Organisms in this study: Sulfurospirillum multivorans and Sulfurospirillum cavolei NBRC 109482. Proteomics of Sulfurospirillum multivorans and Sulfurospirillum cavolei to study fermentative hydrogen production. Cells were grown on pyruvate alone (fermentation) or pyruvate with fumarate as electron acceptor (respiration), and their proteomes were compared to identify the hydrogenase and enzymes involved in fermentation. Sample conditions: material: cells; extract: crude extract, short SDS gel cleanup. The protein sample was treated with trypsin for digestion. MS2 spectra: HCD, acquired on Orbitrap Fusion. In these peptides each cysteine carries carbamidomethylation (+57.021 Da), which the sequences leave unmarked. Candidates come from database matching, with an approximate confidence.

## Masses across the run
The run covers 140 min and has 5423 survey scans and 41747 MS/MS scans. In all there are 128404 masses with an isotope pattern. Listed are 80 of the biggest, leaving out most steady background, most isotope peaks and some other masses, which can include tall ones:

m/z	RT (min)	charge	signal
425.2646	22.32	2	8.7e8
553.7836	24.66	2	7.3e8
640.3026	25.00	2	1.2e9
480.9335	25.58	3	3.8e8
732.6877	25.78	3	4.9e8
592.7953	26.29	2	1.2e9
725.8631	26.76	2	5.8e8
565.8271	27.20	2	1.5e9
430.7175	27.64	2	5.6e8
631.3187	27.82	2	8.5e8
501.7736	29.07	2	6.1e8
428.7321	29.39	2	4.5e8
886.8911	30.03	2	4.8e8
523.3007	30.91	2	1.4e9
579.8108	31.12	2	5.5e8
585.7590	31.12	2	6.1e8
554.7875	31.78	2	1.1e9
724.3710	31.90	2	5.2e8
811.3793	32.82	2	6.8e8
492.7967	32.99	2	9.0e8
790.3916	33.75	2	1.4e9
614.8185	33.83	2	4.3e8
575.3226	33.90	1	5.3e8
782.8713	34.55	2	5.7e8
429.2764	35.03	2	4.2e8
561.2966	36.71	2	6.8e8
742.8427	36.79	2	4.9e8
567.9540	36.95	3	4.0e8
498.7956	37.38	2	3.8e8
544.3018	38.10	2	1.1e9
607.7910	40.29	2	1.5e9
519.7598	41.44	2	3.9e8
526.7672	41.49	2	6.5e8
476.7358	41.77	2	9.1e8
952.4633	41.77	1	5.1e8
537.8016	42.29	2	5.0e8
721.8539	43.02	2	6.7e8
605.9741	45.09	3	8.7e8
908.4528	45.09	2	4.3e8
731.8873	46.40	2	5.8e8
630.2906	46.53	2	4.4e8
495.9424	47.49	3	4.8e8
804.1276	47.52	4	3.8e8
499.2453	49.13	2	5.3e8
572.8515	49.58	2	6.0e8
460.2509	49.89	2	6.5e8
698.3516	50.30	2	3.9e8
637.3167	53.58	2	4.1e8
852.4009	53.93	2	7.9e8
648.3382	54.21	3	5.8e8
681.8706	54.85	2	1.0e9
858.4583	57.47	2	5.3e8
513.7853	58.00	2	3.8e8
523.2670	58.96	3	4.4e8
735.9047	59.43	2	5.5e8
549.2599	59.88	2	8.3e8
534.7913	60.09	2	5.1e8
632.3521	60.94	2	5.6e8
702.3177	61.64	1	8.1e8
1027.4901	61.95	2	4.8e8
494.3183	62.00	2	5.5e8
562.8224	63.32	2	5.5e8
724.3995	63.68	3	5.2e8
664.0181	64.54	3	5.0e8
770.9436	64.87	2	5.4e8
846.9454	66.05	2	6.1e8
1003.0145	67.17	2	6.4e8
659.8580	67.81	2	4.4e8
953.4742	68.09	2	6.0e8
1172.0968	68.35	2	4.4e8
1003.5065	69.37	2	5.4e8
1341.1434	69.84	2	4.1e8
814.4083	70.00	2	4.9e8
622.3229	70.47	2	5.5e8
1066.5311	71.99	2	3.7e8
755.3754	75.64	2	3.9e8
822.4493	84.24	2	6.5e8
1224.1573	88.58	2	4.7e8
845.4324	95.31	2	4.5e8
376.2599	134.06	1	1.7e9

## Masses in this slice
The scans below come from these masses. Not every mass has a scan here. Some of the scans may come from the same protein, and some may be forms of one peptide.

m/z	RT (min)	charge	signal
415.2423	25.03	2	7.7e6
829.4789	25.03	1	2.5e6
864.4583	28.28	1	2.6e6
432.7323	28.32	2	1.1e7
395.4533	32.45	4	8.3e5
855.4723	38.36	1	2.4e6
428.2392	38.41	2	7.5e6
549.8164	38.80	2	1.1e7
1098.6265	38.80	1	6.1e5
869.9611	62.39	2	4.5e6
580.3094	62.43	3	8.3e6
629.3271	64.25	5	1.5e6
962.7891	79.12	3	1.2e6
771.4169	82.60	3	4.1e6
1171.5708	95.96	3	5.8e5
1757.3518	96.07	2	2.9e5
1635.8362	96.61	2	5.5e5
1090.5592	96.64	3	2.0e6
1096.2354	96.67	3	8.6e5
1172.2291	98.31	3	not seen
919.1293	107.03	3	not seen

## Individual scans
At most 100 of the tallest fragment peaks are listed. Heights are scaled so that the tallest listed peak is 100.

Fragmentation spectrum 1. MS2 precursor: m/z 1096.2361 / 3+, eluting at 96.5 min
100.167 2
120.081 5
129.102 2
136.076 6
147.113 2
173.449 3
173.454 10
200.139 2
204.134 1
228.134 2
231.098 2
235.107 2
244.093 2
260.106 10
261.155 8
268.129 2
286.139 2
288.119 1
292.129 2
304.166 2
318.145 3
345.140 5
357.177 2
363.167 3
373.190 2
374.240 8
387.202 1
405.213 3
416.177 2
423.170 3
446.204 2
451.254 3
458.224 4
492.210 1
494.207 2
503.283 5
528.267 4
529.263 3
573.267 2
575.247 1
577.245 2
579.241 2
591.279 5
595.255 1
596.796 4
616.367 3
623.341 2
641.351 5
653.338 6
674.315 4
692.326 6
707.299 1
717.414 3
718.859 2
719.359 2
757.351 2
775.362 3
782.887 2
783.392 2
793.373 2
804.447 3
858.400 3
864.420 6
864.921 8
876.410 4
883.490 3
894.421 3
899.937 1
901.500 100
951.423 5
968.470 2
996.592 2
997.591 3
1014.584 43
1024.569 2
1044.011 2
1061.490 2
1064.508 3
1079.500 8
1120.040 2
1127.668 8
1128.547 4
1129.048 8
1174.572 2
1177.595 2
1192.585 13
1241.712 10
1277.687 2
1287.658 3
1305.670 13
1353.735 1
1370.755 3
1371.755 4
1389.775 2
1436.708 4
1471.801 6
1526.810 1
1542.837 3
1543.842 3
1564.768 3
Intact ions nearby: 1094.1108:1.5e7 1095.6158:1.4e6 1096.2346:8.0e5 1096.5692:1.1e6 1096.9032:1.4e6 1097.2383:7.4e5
Possible sequences:
1) VGFTGETTTGQLIM(+15.99)QYATENIIPSTLELGGK picked at isotope +1 | strong
Labelled peaks:
* 120.08 = imm F
* 129.10 = a2
* 136.08 = imm Y
* 147.11 = y1
* 200.14 = NI-CO internal
* 204.13 = y2
* 228.13 = NI internal
* 231.10 = ET internal
* 235.11 = YA internal
* 244.09 = EN internal
* 261.16 = y3
* 268.13 = PST-H2O internal
* 286.14 = PST internal
* 288.12 = TGE internal
* 292.13 = QY internal
* 304.17 = b3
* 345.14 = TEN internal
* 357.18 = ENI internal
* 363.17 = QYA internal
* 374.24 = y4
* 387.20 = b4-H2O
* 405.21 = b4
* 416.18 = ATEN internal
* 451.25 = y9²⁺
* 458.22 = TENI internal
* 503.28 = y5
* 528.27 = PSTLE internal
* 573.27 = b6-H2O
* 591.28 = b6
* 616.37 = y6
* 641.35 = PSTLEL internal
* 674.32 = b7-H2O
* 692.33 = b7
* 717.41 = y7
* 775.36 = b8-H2O
* 793.37 = b8
* 804.45 = y8
* 876.41 = b9-H2O
* 883.49 = y9-H2O
* 894.42 = b9
* 901.50 = y9
* 1014.58 = y10
* 1061.49 = b11-H2O
* 1079.50 = b11
* 1127.67 = y11
* 1174.57 = b12-H2O
* 1192.59 = b12
* 1241.71 = y12
* 1287.66 = b13-H2O
* 1305.67 = b13
* 1353.74 = y13-NH3
* 1370.76 = y13
* 1371.76 = y13 M+1
* 1471.80 = y14
* 1542.84 = y15
* 1543.84 = y15 M+1

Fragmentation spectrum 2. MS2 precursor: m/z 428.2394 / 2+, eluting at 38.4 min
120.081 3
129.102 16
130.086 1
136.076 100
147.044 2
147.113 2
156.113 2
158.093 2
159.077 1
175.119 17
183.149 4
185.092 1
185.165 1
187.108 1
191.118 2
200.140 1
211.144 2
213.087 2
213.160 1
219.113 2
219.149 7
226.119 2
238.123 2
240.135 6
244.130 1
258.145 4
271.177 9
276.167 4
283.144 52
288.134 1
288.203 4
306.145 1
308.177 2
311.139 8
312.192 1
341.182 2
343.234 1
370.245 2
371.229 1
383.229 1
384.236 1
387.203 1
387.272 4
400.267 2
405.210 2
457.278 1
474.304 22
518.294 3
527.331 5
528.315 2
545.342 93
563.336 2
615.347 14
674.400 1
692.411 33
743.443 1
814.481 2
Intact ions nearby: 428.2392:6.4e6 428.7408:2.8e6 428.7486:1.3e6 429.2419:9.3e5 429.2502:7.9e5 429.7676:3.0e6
Possible sequences:
1) YFASVIR | very strong
Labelled peaks:
* 120.08 = imm F
* 136.08 = imm Y
* 158.09 = y1-NH3
* 159.08 = AS internal
* 175.12 = y1
* 185.17 = VI-CO internal
* 187.11 = SV internal
* 191.12 = FA-CO internal
* 213.16 = VI internal
* 219.11 = FA internal
* 240.14 = ASV-H2O internal
* 258.15 = ASV internal
* 271.18 = y2-NH3
* 283.14 = a2
* 288.13 = FAS-H2O internal
* 288.20 = y2
* 306.15 = FAS internal
* 311.14 = b2
* 370.25 = y3-NH3
* 371.23 = ASVI internal
* 387.27 = y3
* 457.28 = y4-NH3
* 474.30 = y4
* 527.33 = y5-H2O
* 528.32 = y5-NH3
* 545.34 = y5
* 674.40 = y6-H2O
* 692.41 = y6

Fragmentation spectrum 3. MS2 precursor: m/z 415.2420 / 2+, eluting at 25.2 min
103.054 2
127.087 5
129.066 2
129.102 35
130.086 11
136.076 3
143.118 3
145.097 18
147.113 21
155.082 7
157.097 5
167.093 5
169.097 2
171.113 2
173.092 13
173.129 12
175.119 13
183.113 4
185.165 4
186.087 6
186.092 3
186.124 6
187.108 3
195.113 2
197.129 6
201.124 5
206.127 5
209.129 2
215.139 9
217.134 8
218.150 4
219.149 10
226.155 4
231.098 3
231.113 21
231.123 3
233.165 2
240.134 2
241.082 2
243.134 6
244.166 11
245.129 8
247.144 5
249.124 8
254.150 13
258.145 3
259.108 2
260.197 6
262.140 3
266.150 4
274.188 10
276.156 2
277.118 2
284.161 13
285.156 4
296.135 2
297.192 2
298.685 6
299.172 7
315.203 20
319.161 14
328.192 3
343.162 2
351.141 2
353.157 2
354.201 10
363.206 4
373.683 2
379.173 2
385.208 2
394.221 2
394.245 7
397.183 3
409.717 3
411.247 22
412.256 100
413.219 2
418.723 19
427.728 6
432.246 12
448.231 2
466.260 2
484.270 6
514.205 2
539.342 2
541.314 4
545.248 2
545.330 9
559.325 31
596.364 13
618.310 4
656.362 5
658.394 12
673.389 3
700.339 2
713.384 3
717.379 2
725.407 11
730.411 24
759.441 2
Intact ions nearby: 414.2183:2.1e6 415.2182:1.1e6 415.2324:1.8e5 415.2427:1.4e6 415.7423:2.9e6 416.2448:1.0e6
Possible sequences:
1) VGQLLGDK | very strong
Labelled peaks:
* 129.10 = a2
* 130.09 = y1-NH3
* 147.11 = y1
* 157.10 = b2
* 262.14 = y2
* 285.16 = b3
* 319.16 = y3
* 328.19 = y6-H2O²⁺
* 432.25 = y4
* 545.33 = y5
* 656.36 = y6-NH3
* 673.39 = y6
* 713.38 = y7-NH3
* 730.41 = y7

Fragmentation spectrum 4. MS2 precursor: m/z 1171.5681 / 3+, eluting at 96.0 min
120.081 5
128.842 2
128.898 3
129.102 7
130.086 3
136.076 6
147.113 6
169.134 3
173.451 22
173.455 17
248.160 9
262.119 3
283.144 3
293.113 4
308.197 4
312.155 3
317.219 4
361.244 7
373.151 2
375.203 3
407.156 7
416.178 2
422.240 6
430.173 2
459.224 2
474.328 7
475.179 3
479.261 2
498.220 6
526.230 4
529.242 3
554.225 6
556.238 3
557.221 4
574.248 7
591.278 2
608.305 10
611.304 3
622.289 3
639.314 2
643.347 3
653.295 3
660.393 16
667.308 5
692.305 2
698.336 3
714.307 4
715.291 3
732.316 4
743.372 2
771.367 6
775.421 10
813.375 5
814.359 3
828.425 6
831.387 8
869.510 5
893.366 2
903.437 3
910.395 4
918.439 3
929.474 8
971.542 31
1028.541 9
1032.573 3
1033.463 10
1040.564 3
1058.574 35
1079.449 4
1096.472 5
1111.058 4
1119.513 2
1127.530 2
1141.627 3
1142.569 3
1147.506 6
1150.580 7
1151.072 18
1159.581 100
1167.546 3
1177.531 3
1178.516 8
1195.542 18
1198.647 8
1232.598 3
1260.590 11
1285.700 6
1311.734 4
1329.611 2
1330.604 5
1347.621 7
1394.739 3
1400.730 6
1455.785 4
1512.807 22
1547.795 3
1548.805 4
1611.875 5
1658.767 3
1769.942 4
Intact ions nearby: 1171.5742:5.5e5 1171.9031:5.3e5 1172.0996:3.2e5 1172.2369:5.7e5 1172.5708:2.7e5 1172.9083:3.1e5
Possible sequences:
1) YENFIGGEWVPPLNGEYFDNLSPVDGELLTK | very strong
Labelled peaks:
* 120.08 = imm F
* 129.10 = y1-H2O
* 130.09 = y1-NH3
* 136.08 = imm Y
* 147.11 = y1
* 248.16 = y2
* 262.12 = NF internal
* 293.11 = b2
* 308.20 = PPL internal
* 312.16 = PVD internal
* 361.24 = y3
* 373.15 = GEW internal
* 375.20 = NFI internal
* 407.16 = b3
* 422.24 = PPLN internal
* 430.17 = GGEW internal
* 474.33 = y4
* 479.26 = PPLNG internal
* 498.22 = PVDGE internal
* 526.23 = a4
* 554.23 = b4
* 608.31 = PPLNGE internal
* 611.30 = PVDGEL internal
* 639.31 = a5
* 660.39 = y6
* 667.31 = b5
* 775.42 = y7
* 893.37 = b8-NH3
* 910.40 = b8
* 971.54 = y9
* 1040.56 = y10-H2O
* 1058.57 = y10
* 1079.45 = b9-NH3
* 1096.47 = b9
* 1111.06 = y20²⁺
* 1150.58 = y21-H2O²⁺
* 1151.07 = y21-NH3²⁺
* 1159.58 = y21²⁺
* 1167.55 = a10
* 1177.53 = b10-H2O
* 1178.52 = b10-NH3
* 1195.54 = b10
* 1285.70 = y12
* 1400.73 = y13
* 1547.80 = y14
* 1548.81 = y14 M+1
Further peaks fit a co-eluting peptide: ASSDNVSAVGGSLGIVTGQYYGLK (2+), giving y3 317.22, b5 475.18, b6 574.25, y5 643.35, b8 732.32, y7 828.43, b9 831.39, y8 929.47, y9 1028.54, y10 1141.63, y11 1198.65, y12 1311.73, y14 1455.79, y15 1512.81, y16 1611.88, y18 1769.94

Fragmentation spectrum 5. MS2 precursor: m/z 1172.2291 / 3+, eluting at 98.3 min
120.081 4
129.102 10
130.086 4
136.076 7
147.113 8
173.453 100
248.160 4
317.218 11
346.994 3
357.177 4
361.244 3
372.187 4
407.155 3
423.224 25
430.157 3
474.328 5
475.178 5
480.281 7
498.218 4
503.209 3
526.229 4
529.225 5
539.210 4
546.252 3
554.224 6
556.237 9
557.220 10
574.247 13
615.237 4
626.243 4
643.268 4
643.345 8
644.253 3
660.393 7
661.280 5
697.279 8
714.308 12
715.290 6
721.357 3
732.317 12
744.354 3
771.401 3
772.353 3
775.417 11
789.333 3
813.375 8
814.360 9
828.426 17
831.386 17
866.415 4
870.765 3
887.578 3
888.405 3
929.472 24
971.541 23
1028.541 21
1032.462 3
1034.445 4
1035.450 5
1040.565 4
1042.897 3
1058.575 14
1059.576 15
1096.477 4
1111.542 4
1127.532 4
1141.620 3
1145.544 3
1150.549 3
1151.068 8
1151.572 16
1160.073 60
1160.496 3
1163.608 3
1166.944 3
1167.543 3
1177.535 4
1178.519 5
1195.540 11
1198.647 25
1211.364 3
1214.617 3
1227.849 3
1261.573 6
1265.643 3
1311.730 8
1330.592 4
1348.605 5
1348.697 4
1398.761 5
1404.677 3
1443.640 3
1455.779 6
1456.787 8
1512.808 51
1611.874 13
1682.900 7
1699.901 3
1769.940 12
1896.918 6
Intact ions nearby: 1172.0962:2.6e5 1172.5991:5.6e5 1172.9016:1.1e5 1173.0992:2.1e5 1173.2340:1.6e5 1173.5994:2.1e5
Possible sequences:
1) YENFIGGEWVPPLN(+0.98)GEYFDNLSPVDGELLTK picked at isotope +1 | strong
Labelled peaks:
* 120.08 = imm F
* 129.10 = y1-H2O
* 130.09 = y1-NH3
* 136.08 = imm Y
* 147.11 = y1
* 248.16 = y2
* 357.18 = IGGE internal
* 361.24 = y3
* 407.16 = b3
* 423.22 = PPLN(+0.98) internal
* 474.33 = y4
* 498.22 = PVDGE internal
* 526.23 = a4
* 554.22 = b4
* 660.39 = y6
* 775.42 = y7
* 971.54 = y9
* 1040.57 = y10-H2O
* 1058.58 = y10
* 1059.58 = y10 M+1
* 1096.48 = b9
* 1111.54 = y20²⁺
* 1151.07 = y21-H2O²⁺
* 1151.57 = y21-H2O²⁺ M+1
* 1160.07 = y21²⁺
* 1167.54 = a10
* 1177.54 = b10-H2O
* 1178.52 = b10-NH3
* 1195.54 = b10
* 1896.92 = y17

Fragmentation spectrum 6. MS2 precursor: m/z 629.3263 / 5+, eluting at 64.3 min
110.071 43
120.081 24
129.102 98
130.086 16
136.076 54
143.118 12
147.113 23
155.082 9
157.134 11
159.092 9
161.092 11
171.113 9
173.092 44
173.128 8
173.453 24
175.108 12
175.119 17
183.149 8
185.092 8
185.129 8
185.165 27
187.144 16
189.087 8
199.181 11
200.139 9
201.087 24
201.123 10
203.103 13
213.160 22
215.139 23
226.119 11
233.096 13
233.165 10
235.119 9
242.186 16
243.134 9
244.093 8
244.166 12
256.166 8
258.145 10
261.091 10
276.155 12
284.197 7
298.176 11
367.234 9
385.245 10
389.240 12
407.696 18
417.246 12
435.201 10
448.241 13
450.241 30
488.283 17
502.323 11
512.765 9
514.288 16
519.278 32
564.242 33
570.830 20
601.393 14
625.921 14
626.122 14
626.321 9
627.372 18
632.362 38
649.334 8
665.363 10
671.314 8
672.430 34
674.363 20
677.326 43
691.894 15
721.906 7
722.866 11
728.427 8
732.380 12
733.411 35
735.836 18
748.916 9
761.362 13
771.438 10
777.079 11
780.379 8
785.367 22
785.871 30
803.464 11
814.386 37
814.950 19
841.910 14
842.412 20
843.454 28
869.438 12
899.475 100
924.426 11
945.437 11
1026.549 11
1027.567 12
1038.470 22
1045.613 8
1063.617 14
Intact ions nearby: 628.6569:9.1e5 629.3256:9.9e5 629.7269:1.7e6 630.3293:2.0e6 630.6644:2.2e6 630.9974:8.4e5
Possible sequences:
1) RYDEIHPLKYEDSNEILKPQWAIER | very strong
Labelled peaks:
* 110.07 = imm H
* 136.08 = imm Y
* 159.09 = imm W
* 175.12 = y1
* 407.70 = b6²⁺
* 417.25 = y3
* 435.20 = b3
* 450.24 = y7²⁺
* 488.28 = y4
* 512.77 = b8²⁺
* 514.29 = y8²⁺
* 564.24 = b4
* 570.83 = y9²⁺
* 625.92 = precursor-NH3⁵⁺
* 626.12 = precursor-NH3⁵⁺ M+1
* 626.32 = precursor-NH3⁵⁺ M+2
* 627.37 = y10²⁺
* 649.33 = b10-H2O²⁺
* 674.36 = y5
* 677.33 = b5
* 691.89 = y11²⁺
* 722.87 = b11²⁺
* 748.92 = y12²⁺
* 777.08 = y19³⁺
* 780.38 = b12²⁺
* 814.39 = b6
* 899.48 = y7
* 945.44 = b15²⁺
* 1027.57 = y8

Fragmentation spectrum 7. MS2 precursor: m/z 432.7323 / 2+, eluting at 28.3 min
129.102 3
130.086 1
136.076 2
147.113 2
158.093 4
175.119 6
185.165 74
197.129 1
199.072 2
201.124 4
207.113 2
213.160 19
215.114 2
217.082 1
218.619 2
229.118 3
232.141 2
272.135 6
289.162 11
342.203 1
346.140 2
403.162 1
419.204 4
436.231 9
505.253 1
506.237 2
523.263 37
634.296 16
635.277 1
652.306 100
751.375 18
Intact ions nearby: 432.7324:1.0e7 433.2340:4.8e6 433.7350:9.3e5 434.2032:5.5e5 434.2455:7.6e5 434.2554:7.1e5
Possible sequences:
1) LVESFGGR | very strong
Labelled peaks:
* 158.09 = y1-NH3
* 175.12 = y1
* 185.17 = a2
* 199.07 = ES-H2O internal
* 201.12 = VE-CO internal
* 213.16 = b2
* 215.11 = y2-NH3
* 217.08 = ES internal
* 218.62 = y4²⁺
* 229.12 = VE internal
* 232.14 = y2
* 272.14 = y3-NH3
* 289.16 = y3
* 342.20 = b3
* 419.20 = y4-NH3
* 436.23 = y4
* 505.25 = y5-H2O
* 506.24 = y5-NH3
* 523.26 = y5
* 634.30 = y6-H2O
* 635.28 = y6-NH3
* 652.31 = y6
* 751.38 = y7

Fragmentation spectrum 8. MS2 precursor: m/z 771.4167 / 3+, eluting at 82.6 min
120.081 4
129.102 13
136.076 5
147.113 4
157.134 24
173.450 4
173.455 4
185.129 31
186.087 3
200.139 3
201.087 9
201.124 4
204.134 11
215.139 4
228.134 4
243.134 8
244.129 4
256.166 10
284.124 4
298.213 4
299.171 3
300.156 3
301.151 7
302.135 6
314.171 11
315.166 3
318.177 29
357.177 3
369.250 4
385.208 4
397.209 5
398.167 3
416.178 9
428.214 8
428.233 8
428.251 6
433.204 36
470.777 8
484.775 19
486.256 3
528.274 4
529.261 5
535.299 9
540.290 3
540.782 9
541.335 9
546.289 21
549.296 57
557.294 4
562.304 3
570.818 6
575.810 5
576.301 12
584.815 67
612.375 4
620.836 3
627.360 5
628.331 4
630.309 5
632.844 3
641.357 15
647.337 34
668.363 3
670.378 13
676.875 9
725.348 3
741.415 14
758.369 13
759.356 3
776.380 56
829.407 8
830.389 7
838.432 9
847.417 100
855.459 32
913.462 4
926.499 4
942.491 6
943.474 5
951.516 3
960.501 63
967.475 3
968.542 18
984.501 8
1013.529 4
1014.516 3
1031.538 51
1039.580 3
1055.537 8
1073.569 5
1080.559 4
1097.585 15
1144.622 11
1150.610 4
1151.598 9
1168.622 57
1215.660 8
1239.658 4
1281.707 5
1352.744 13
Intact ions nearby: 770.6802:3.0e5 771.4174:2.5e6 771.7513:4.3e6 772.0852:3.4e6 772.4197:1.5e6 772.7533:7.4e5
Possible sequences:
1) IADKIEANLEALAIAETLDNGK | very strong
Labelled peaks:
* 129.10 = y1-H2O
* 147.11 = y1
* 157.13 = a2
* 185.13 = b2
* 186.09 = AN internal
* 200.14 = NL-CO internal
* 201.09 = EA internal
* 204.13 = y2
* 215.14 = TL internal
* 228.13 = NL internal
* 243.13 = IE internal
* 244.13 = DK internal
* 256.17 = ALA internal
* 284.12 = AET-H2O internal
* 298.21 = LAI internal
* 299.17 = ANL internal
* 300.16 = b3
* 301.15 = y3-NH3
* 302.14 = AET internal
* 314.17 = IEA internal
* 315.17 = y6-H2O²⁺
* 318.18 = y3
* 357.18 = NLE internal
* 369.25 = ALAI internal
* 385.21 = EALA internal
* 416.18 = y4-NH3
* 428.21 = IEAN internal
* 428.23 = b8²⁺
* 428.25 = b4
* 433.20 = y4
* 484.78 = b9²⁺
* 486.26 = DKIE internal
* 528.27 = y5-H2O
* 529.26 = y5-NH3
* 540.29 = b10-H2O²⁺
* 540.78 = b10-NH3²⁺
* 541.34 = b5
* 546.29 = y5
* 549.30 = b10²⁺
* 575.81 = b11-H2O²⁺
* 576.30 = b11-NH3²⁺
* 584.82 = b11²⁺
* 630.31 = y6-NH3
* 632.84 = b12-NH3²⁺
* 641.36 = b12²⁺
* 647.34 = y6
* 668.36 = b13-NH3²⁺
* 670.38 = b6
* 676.88 = b13²⁺
* 741.42 = b7
* 758.37 = y7-H2O
* 759.36 = y7-NH3
* 776.38 = y7
* 829.41 = y8-H2O
* 830.39 = y8-NH3
* 838.43 = b8-NH3
* 847.42 = y8
* 855.46 = b8
* 942.49 = y9-H2O
* 943.47 = y9-NH3
* 951.52 = b9-NH3
* 960.50 = y9
* 968.54 = b9
* 1013.53 = y10-H2O
* 1014.52 = y10-NH3
* 1031.54 = y10
* 1080.56 = b10-NH3
* 1097.59 = b10
* 1144.62 = y11
* 1150.61 = b11-H2O
* 1151.60 = b11-NH3
* 1168.62 = b11
* 1215.66 = y12
* 1281.71 = b12
* 1352.74 = b13

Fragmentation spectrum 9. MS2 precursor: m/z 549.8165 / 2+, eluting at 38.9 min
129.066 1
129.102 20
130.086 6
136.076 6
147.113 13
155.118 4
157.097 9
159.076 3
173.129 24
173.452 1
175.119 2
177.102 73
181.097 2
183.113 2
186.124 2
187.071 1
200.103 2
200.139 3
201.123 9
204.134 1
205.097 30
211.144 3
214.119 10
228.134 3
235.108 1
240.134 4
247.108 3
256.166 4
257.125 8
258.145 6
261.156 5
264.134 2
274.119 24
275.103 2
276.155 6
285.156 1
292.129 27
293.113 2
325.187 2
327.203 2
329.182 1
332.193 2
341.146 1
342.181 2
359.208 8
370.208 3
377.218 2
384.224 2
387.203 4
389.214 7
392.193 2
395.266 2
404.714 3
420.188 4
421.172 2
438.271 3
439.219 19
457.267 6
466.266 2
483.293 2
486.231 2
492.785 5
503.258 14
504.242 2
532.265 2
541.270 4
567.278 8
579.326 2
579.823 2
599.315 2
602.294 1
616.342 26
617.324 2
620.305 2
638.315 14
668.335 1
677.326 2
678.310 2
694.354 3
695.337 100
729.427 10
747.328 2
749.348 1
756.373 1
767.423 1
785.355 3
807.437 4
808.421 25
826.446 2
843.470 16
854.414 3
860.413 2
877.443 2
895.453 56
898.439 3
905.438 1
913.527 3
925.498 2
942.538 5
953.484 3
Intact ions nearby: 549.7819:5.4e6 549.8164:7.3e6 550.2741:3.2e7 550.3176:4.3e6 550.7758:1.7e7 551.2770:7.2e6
Possible sequences:
1) GVVNIINGAGGK | very strong
Labelled peaks:
* 129.10 = a2
* 130.09 = y1-NH3
* 147.11 = y1
* 157.10 = b2
* 186.12 = y2-H2O
* 204.13 = y2
* 256.17 = b3
* 261.16 = y3
* 285.16 = ING internal
* 327.20 = VNI internal
* 332.19 = y4
* 370.21 = b4
* 389.21 = y5
* 466.27 = b5-NH3
* 483.29 = b5
* 486.23 = y6-NH3
* 503.26 = y6
* 599.32 = y7-NH3
* 616.34 = y7
* 729.43 = y8
* 826.45 = y9-NH3
* 843.47 = y9
* 942.54 = y10
Further peaks fit a co-eluting peptide: GFSLGAQYEK (2+), giving b2 205.10, y2 276.16, b3 292.13, y3 439.22, y4 567.28, y5 638.32, y6 695.34, y7 808.42, y8 895.45

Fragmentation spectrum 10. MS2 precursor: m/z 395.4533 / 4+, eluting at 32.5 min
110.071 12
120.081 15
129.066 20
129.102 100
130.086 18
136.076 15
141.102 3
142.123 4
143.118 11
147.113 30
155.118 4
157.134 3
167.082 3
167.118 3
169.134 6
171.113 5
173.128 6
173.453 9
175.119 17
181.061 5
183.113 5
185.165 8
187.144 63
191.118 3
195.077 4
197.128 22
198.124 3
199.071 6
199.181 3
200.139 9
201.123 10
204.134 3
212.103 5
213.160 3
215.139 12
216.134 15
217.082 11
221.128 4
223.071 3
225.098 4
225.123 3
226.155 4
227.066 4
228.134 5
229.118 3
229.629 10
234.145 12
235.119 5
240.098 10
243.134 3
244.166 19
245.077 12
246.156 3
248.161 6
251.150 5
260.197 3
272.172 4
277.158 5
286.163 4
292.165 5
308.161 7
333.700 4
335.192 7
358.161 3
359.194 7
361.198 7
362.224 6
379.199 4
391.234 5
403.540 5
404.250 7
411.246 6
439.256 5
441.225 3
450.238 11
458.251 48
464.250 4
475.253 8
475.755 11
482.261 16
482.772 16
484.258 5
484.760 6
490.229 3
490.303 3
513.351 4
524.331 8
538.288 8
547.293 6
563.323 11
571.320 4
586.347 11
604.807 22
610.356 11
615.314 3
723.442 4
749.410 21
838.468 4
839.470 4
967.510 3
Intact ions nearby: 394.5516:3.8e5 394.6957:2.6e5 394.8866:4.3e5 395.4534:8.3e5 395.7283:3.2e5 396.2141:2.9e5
Possible sequences:
1) EQIDESKYKPWR | very strong
Labelled peaks:
* 136.08 = imm Y
* 175.12 = y1
* 229.63 = y3²⁺
* 240.10 = b2-H2O
* 358.16 = IDE internal
* 361.20 = y2
* 403.54 = y9³⁺
* 439.26 = y6²⁺
* 441.23 = y3-NH3
* 458.25 = y3
* 482.77 = y7²⁺
* 538.29 = y8-H2O²⁺
* 547.29 = y8²⁺
* 586.35 = y4
* 604.81 = y9²⁺
* 749.41 = y5
Further peaks fit a co-eluting peptide: GGLIAMTK (2+), giving y1 147.11, b3 228.13, y2 248.16, y3 379.20, y4 450.24, y5 563.32

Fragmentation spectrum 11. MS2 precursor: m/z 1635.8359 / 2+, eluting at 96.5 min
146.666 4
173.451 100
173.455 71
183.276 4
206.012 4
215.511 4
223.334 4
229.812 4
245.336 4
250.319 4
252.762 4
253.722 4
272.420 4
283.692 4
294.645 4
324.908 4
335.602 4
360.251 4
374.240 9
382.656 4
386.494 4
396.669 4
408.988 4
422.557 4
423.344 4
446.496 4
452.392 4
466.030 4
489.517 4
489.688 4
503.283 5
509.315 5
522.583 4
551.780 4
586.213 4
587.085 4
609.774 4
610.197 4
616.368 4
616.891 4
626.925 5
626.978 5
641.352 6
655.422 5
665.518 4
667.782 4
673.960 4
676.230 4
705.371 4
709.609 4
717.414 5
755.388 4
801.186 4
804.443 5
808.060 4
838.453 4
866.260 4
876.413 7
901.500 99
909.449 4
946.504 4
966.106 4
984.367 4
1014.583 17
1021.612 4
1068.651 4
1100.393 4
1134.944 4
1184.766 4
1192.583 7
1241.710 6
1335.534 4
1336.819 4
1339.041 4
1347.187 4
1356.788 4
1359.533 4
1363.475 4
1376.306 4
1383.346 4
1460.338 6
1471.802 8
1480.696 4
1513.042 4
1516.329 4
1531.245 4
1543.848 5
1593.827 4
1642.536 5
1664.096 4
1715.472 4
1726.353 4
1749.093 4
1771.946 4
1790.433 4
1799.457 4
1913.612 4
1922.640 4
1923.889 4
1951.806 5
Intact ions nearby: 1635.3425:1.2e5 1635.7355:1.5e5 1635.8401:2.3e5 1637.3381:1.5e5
Possible sequences:
1) VGFTGETTTGQLIMQYATENIIPSTLELGGK picked at isotope +1 | strong
Labelled peaks:
* 374.24 = y4
* 503.28 = y5
* 616.37 = y6
* 641.35 = PSTLEL internal
* 717.41 = y7
* 804.44 = y8
* 876.41 = b9-H2O
* 901.50 = y9
* 1014.58 = y10
* 1192.58 = b12
* 1241.71 = y12
* 1471.80 = y14

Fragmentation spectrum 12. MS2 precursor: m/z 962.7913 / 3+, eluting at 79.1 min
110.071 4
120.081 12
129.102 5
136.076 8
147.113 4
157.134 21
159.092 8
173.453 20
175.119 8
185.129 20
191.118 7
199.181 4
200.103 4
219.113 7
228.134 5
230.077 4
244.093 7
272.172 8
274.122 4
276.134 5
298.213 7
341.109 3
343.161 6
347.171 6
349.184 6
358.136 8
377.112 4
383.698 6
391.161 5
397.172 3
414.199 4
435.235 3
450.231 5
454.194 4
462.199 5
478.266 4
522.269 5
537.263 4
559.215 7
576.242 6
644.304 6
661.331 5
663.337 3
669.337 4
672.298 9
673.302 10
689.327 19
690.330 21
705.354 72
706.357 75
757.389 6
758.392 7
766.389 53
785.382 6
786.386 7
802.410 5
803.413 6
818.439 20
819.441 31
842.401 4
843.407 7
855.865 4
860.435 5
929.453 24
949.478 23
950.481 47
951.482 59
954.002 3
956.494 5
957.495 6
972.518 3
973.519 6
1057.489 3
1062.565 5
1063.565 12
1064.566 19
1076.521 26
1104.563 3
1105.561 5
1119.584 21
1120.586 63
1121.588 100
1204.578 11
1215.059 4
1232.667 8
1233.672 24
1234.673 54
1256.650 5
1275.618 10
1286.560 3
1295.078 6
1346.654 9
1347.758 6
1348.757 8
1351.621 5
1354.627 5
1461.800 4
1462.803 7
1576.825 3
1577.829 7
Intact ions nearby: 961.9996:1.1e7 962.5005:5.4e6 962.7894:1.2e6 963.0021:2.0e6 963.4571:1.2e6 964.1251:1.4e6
Possible sequences:
1) AIICTDVGQHQMWAAQFYPFSYPR | very strong
Labelled peaks:
* 110.07 = imm H
* 120.08 = imm F
* 136.08 = imm Y
* 157.13 = a2
* 159.09 = imm W
* 175.12 = y1
* 185.13 = b2
* 272.17 = y2
* 298.21 = b3
* 347.17 = AQF internal
* 377.11 = CTD internal
* 383.70 = y6²⁺
* 435.24 = y3
* 522.27 = y4
* 669.34 = y5
* 766.39 = y6
* 929.45 = y7
* 1057.49 = y17²⁺
* 1076.52 = y8
* 1204.58 = y9
* 1215.06 = y20²⁺
* 1275.62 = y10
* 1286.56 = y21-NH3²⁺
* 1295.08 = y21²⁺
* 1346.65 = y11
* 1351.62 = y22²⁺
* 1354.63 = b12

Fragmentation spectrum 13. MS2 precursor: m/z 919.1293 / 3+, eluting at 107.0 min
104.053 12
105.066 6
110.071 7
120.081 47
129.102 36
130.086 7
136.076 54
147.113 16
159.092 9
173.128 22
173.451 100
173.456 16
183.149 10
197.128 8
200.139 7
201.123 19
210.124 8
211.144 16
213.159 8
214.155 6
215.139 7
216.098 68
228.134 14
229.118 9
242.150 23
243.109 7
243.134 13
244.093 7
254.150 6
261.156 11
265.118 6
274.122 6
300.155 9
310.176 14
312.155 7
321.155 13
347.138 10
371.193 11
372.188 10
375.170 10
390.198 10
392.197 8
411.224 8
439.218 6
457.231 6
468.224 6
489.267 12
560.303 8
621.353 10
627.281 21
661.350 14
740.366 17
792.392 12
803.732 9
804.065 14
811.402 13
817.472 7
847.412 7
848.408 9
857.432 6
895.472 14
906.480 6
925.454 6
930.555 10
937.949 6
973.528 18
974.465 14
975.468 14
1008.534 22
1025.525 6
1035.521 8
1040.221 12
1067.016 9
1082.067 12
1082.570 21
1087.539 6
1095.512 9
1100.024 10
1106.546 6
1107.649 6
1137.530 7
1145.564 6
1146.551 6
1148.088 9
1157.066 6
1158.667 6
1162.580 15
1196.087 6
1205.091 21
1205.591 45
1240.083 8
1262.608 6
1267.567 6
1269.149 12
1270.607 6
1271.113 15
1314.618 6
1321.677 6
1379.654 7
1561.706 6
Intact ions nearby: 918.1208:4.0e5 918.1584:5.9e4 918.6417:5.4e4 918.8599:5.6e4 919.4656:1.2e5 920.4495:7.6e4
Possible sequences:
1) TVINFTGDGSILM(+15.99)NIQELMTAVENK picked at isotope +1 | strong
Labelled peaks:
* 104.05 = imm M
* 120.08 = imm F
* 129.10 = y1-H2O
* 130.09 = y1-NH3
* 147.11 = y1
* 173.13 = a2
* 201.12 = b2
* 261.16 = y2
* 372.19 = y3-H2O
* 390.20 = y3
* 411.22 = b4-NH3
* 489.27 = y4
* 560.30 = y5
* 661.35 = y6
* 792.39 = y7
* 848.41 = b8
* 974.47 = b10-H2O
* 975.47 = b10-H2O M+1
* 1087.54 = b11-H2O
* 1162.58 = y10

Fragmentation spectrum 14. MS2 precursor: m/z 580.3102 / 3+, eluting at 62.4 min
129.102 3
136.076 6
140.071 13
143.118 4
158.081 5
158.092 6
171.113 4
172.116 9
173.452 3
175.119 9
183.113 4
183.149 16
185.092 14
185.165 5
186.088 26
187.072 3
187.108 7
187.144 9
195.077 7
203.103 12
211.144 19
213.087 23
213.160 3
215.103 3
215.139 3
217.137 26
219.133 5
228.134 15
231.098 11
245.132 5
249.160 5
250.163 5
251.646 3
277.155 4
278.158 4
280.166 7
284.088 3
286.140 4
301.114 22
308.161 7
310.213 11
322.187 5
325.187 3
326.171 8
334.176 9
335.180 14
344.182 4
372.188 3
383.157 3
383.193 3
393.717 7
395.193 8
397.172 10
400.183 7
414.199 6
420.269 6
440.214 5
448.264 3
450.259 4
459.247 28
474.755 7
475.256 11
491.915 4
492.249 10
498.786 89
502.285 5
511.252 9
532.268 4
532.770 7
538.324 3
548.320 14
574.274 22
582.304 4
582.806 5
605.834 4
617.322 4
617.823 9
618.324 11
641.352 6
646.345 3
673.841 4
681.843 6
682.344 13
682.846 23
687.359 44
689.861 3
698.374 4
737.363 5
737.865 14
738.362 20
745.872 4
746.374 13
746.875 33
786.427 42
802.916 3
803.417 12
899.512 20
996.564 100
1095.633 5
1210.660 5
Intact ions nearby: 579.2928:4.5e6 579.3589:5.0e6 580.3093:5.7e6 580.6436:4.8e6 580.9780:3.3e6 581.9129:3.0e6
Possible sequences:
1) ETLNADVPLVIDHFR | very strong
Labelled peaks:
* 158.09 = y1-NH3
* 175.12 = y1
* 183.15 = PL-CO internal
* 185.17 = LV-CO internal
* 186.09 = NA internal
* 187.07 = AD internal
* 187.11 = DV-CO internal
* 187.14 = TL-CO internal
* 203.10 = a2
* 211.14 = PL internal
* 213.09 = b2-H2O
* 213.16 = LV internal
* 215.10 = DV internal
* 215.14 = TL internal
* 228.13 = LN internal
* 231.10 = b2
* 286.14 = ADV internal
* 301.11 = NAD internal
* 310.21 = VPL internal
* 322.19 = y2
* 326.17 = b3-H2O
* 335.18 = y5-H2O²⁺
* 344.18 = b3
* 383.19 = ADVP internal
* 393.72 = y6²⁺
* 400.18 = NADV internal
* 414.20 = LNAD internal
* 440.21 = b4-H2O
* 450.26 = y7²⁺
* 459.25 = y3
* 498.79 = y8²⁺
* 511.25 = b5-H2O
* 538.32 = PLVID internal
* 548.32 = y9²⁺
* 574.27 = y4
* 605.83 = y10²⁺
* 641.35 = y11²⁺
* 687.36 = y5
* 689.86 = y12-NH3²⁺
* 698.37 = y12²⁺
* 786.43 = y6
* 899.51 = y7
* 996.56 = y8
* 1095.63 = y9
* 1210.66 = y10

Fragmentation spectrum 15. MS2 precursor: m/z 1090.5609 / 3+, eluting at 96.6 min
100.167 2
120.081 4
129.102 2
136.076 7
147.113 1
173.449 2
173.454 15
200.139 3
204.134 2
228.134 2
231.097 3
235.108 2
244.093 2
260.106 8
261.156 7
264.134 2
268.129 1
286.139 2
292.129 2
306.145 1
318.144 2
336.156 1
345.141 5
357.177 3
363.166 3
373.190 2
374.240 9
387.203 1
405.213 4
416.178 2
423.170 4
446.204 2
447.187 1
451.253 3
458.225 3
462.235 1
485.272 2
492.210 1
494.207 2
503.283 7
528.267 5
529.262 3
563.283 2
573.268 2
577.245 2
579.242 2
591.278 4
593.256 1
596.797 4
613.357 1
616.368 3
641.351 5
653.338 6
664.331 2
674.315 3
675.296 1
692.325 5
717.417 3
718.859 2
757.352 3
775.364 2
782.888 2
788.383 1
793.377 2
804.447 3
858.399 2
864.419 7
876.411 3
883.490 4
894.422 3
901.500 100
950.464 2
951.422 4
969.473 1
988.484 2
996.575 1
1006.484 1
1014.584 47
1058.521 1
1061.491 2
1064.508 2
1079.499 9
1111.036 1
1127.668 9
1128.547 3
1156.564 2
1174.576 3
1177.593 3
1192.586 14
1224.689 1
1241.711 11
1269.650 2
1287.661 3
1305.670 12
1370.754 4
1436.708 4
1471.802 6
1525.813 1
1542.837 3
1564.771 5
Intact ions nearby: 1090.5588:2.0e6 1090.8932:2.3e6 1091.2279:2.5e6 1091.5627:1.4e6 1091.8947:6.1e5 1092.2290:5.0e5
Possible sequences:
1) VGFTGETTTGQLIMQYATENIIPSTLELGGK | very strong
Labelled peaks:
* 120.08 = imm F
* 129.10 = a2
* 136.08 = imm Y
* 147.11 = y1
* 200.14 = NI-CO internal
* 204.13 = y2
* 228.13 = NI internal
* 231.10 = ET internal
* 235.11 = YA internal
* 244.09 = EN internal
* 260.11 = MQ internal
* 261.16 = y3
* 264.13 = QY-CO internal
* 268.13 = PST-H2O internal
* 286.14 = PST internal
* 292.13 = QY internal
* 306.15 = GFT internal
* 318.14 = YAT-H2O internal
* 336.16 = YAT internal
* 345.14 = TEN internal
* 357.18 = ENI internal
* 363.17 = QYA internal
* 373.19 = IMQ internal
* 374.24 = y4
* 387.20 = b4-H2O
* 405.21 = b4
* 416.18 = ATEN internal
* 423.17 = MQY internal
* 451.25 = y9²⁺
* 458.23 = TENI internal
* 462.24 = b5
* 485.27 = y5-H2O
* 494.21 = MQYA internal
* 503.28 = y5
* 528.27 = PSTLE internal
* 563.28 = a6
* 573.27 = b6-H2O
* 591.28 = b6
* 616.37 = y6
* 641.35 = PSTLEL internal
* 664.33 = a7
* 674.32 = b7-H2O
* 692.33 = b7
* 717.42 = y7
* 775.36 = b8-H2O
* 793.38 = b8
* 804.45 = y8
* 876.41 = b9-H2O
* 883.49 = y9-H2O
* 894.42 = b9
* 901.50 = y9
* 996.58 = y10-H2O
* 1014.58 = y10
* 1061.49 = b11-H2O
* 1079.50 = b11
* 1127.67 = y11
* 1174.58 = b12-H2O
* 1192.59 = b12
* 1224.69 = y12-NH3
* 1241.71 = y12
* 1287.66 = b13-H2O
* 1305.67 = b13
* 1370.75 = y13
* 1436.71 = b14
* 1471.80 = y14
* 1525.81 = y15-NH3
* 1542.84 = y15
* 1564.77 = b15

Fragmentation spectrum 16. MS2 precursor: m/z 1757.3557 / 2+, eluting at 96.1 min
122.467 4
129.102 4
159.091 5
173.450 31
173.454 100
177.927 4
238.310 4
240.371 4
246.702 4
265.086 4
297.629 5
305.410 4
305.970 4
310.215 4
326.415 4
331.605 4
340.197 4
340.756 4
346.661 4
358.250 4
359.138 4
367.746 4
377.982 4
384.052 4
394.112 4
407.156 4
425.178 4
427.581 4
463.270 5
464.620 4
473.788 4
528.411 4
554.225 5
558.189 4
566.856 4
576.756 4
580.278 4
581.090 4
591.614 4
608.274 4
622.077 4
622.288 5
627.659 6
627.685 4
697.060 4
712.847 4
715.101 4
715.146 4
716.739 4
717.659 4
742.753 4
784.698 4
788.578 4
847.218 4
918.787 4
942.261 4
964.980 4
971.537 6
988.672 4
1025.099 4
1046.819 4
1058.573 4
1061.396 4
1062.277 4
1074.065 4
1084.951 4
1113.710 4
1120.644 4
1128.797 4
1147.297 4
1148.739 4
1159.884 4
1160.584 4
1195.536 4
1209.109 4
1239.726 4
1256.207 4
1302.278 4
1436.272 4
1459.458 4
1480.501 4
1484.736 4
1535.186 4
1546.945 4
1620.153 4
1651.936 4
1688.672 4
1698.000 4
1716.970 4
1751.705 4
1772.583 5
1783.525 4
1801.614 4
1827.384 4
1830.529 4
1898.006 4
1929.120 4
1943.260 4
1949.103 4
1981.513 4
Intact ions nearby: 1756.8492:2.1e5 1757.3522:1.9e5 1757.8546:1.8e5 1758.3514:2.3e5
Possible sequences:
1) YENFIGGEWVPPLNGEYFDNLSPVDGELLTK picked at isotope +1 | weak
Labelled peaks:
* 129.10 = y1-H2O
* 159.09 = imm W
* 407.16 = b3
* 554.23 = b4
* 971.54 = y9
* 1058.57 = y10
* 1195.54 = b10
* 1209.11 = y22²⁺
* 1484.74 = b13-H2O

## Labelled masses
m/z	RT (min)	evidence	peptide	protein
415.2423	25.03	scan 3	VGQLLGDK	ilvI
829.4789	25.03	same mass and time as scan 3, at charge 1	VGQLLGDK	ilvI
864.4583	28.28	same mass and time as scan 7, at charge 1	LVESFGGR	ilvI
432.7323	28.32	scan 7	LVESFGGR	ilvI
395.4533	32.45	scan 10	EQIDESKYKPWR	ilvI
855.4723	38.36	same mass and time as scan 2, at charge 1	YFASVIR	acoD
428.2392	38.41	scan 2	YFASVIR	acoD
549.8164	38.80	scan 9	GVVNIINGAGGK	acoD
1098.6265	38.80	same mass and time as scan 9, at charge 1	GVVNIINGAGGK	acoD
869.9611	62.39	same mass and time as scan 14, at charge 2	ETLNADVPLVIDHFR	acoD
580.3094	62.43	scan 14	ETLNADVPLVIDHFR	acoD
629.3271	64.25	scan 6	RYDEIHPLKYEDSNEILKPQWAIER	ilvI
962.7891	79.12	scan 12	AIICTDVGQHQMWAAQFYPFSYPR	ilvI
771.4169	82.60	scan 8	IADKIEANLEALAIAETLDNGK	acoD
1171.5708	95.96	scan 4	YENFIGGEWVPPLNGEYFDNLSPVDGELLTK	acoD
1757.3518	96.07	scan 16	YENFIGGEWVPPLNGEYFDNLSPVDGELLTK picked at isotope +1 (uncertain)	acoD, if the peptide is right
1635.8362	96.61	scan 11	VGFTGETTTGQLIMQYATENIIPSTLELGGK picked at isotope +1	acoD
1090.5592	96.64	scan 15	VGFTGETTTGQLIMQYATENIIPSTLELGGK	acoD
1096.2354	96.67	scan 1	VGFTGETTTGQLIM(+15.99)QYATENIIPSTLELGGK picked at isotope +1	acoD
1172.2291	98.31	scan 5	YENFIGGEWVPPLN(+0.98)GEYFDNLSPVDGELLTK picked at isotope +1	acoD
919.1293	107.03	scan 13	TVINFTGDGSILM(+15.99)NIQELMTAVENK picked at isotope +1	ilvI

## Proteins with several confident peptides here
- Scans 1, 2, 4, 5, 8, 9, 11, 14 and 15: 6 peptides of Acetaldehyde dehydrogenase (acoD, A0AA86ANZ3). These scans cover residues 12-42, 80-101, 105-126, 204-215 and 229-259 of its 498 residues. Scan 16 may belong here too.
- Scans 3, 6, 7, 10, 12 and 13: 6 peptides of Acetolactate synthase (ilvI, A0AA86ALN4). These scans cover residues 334-345, 350-406, 435-459 and 501-508 of its 563 residues.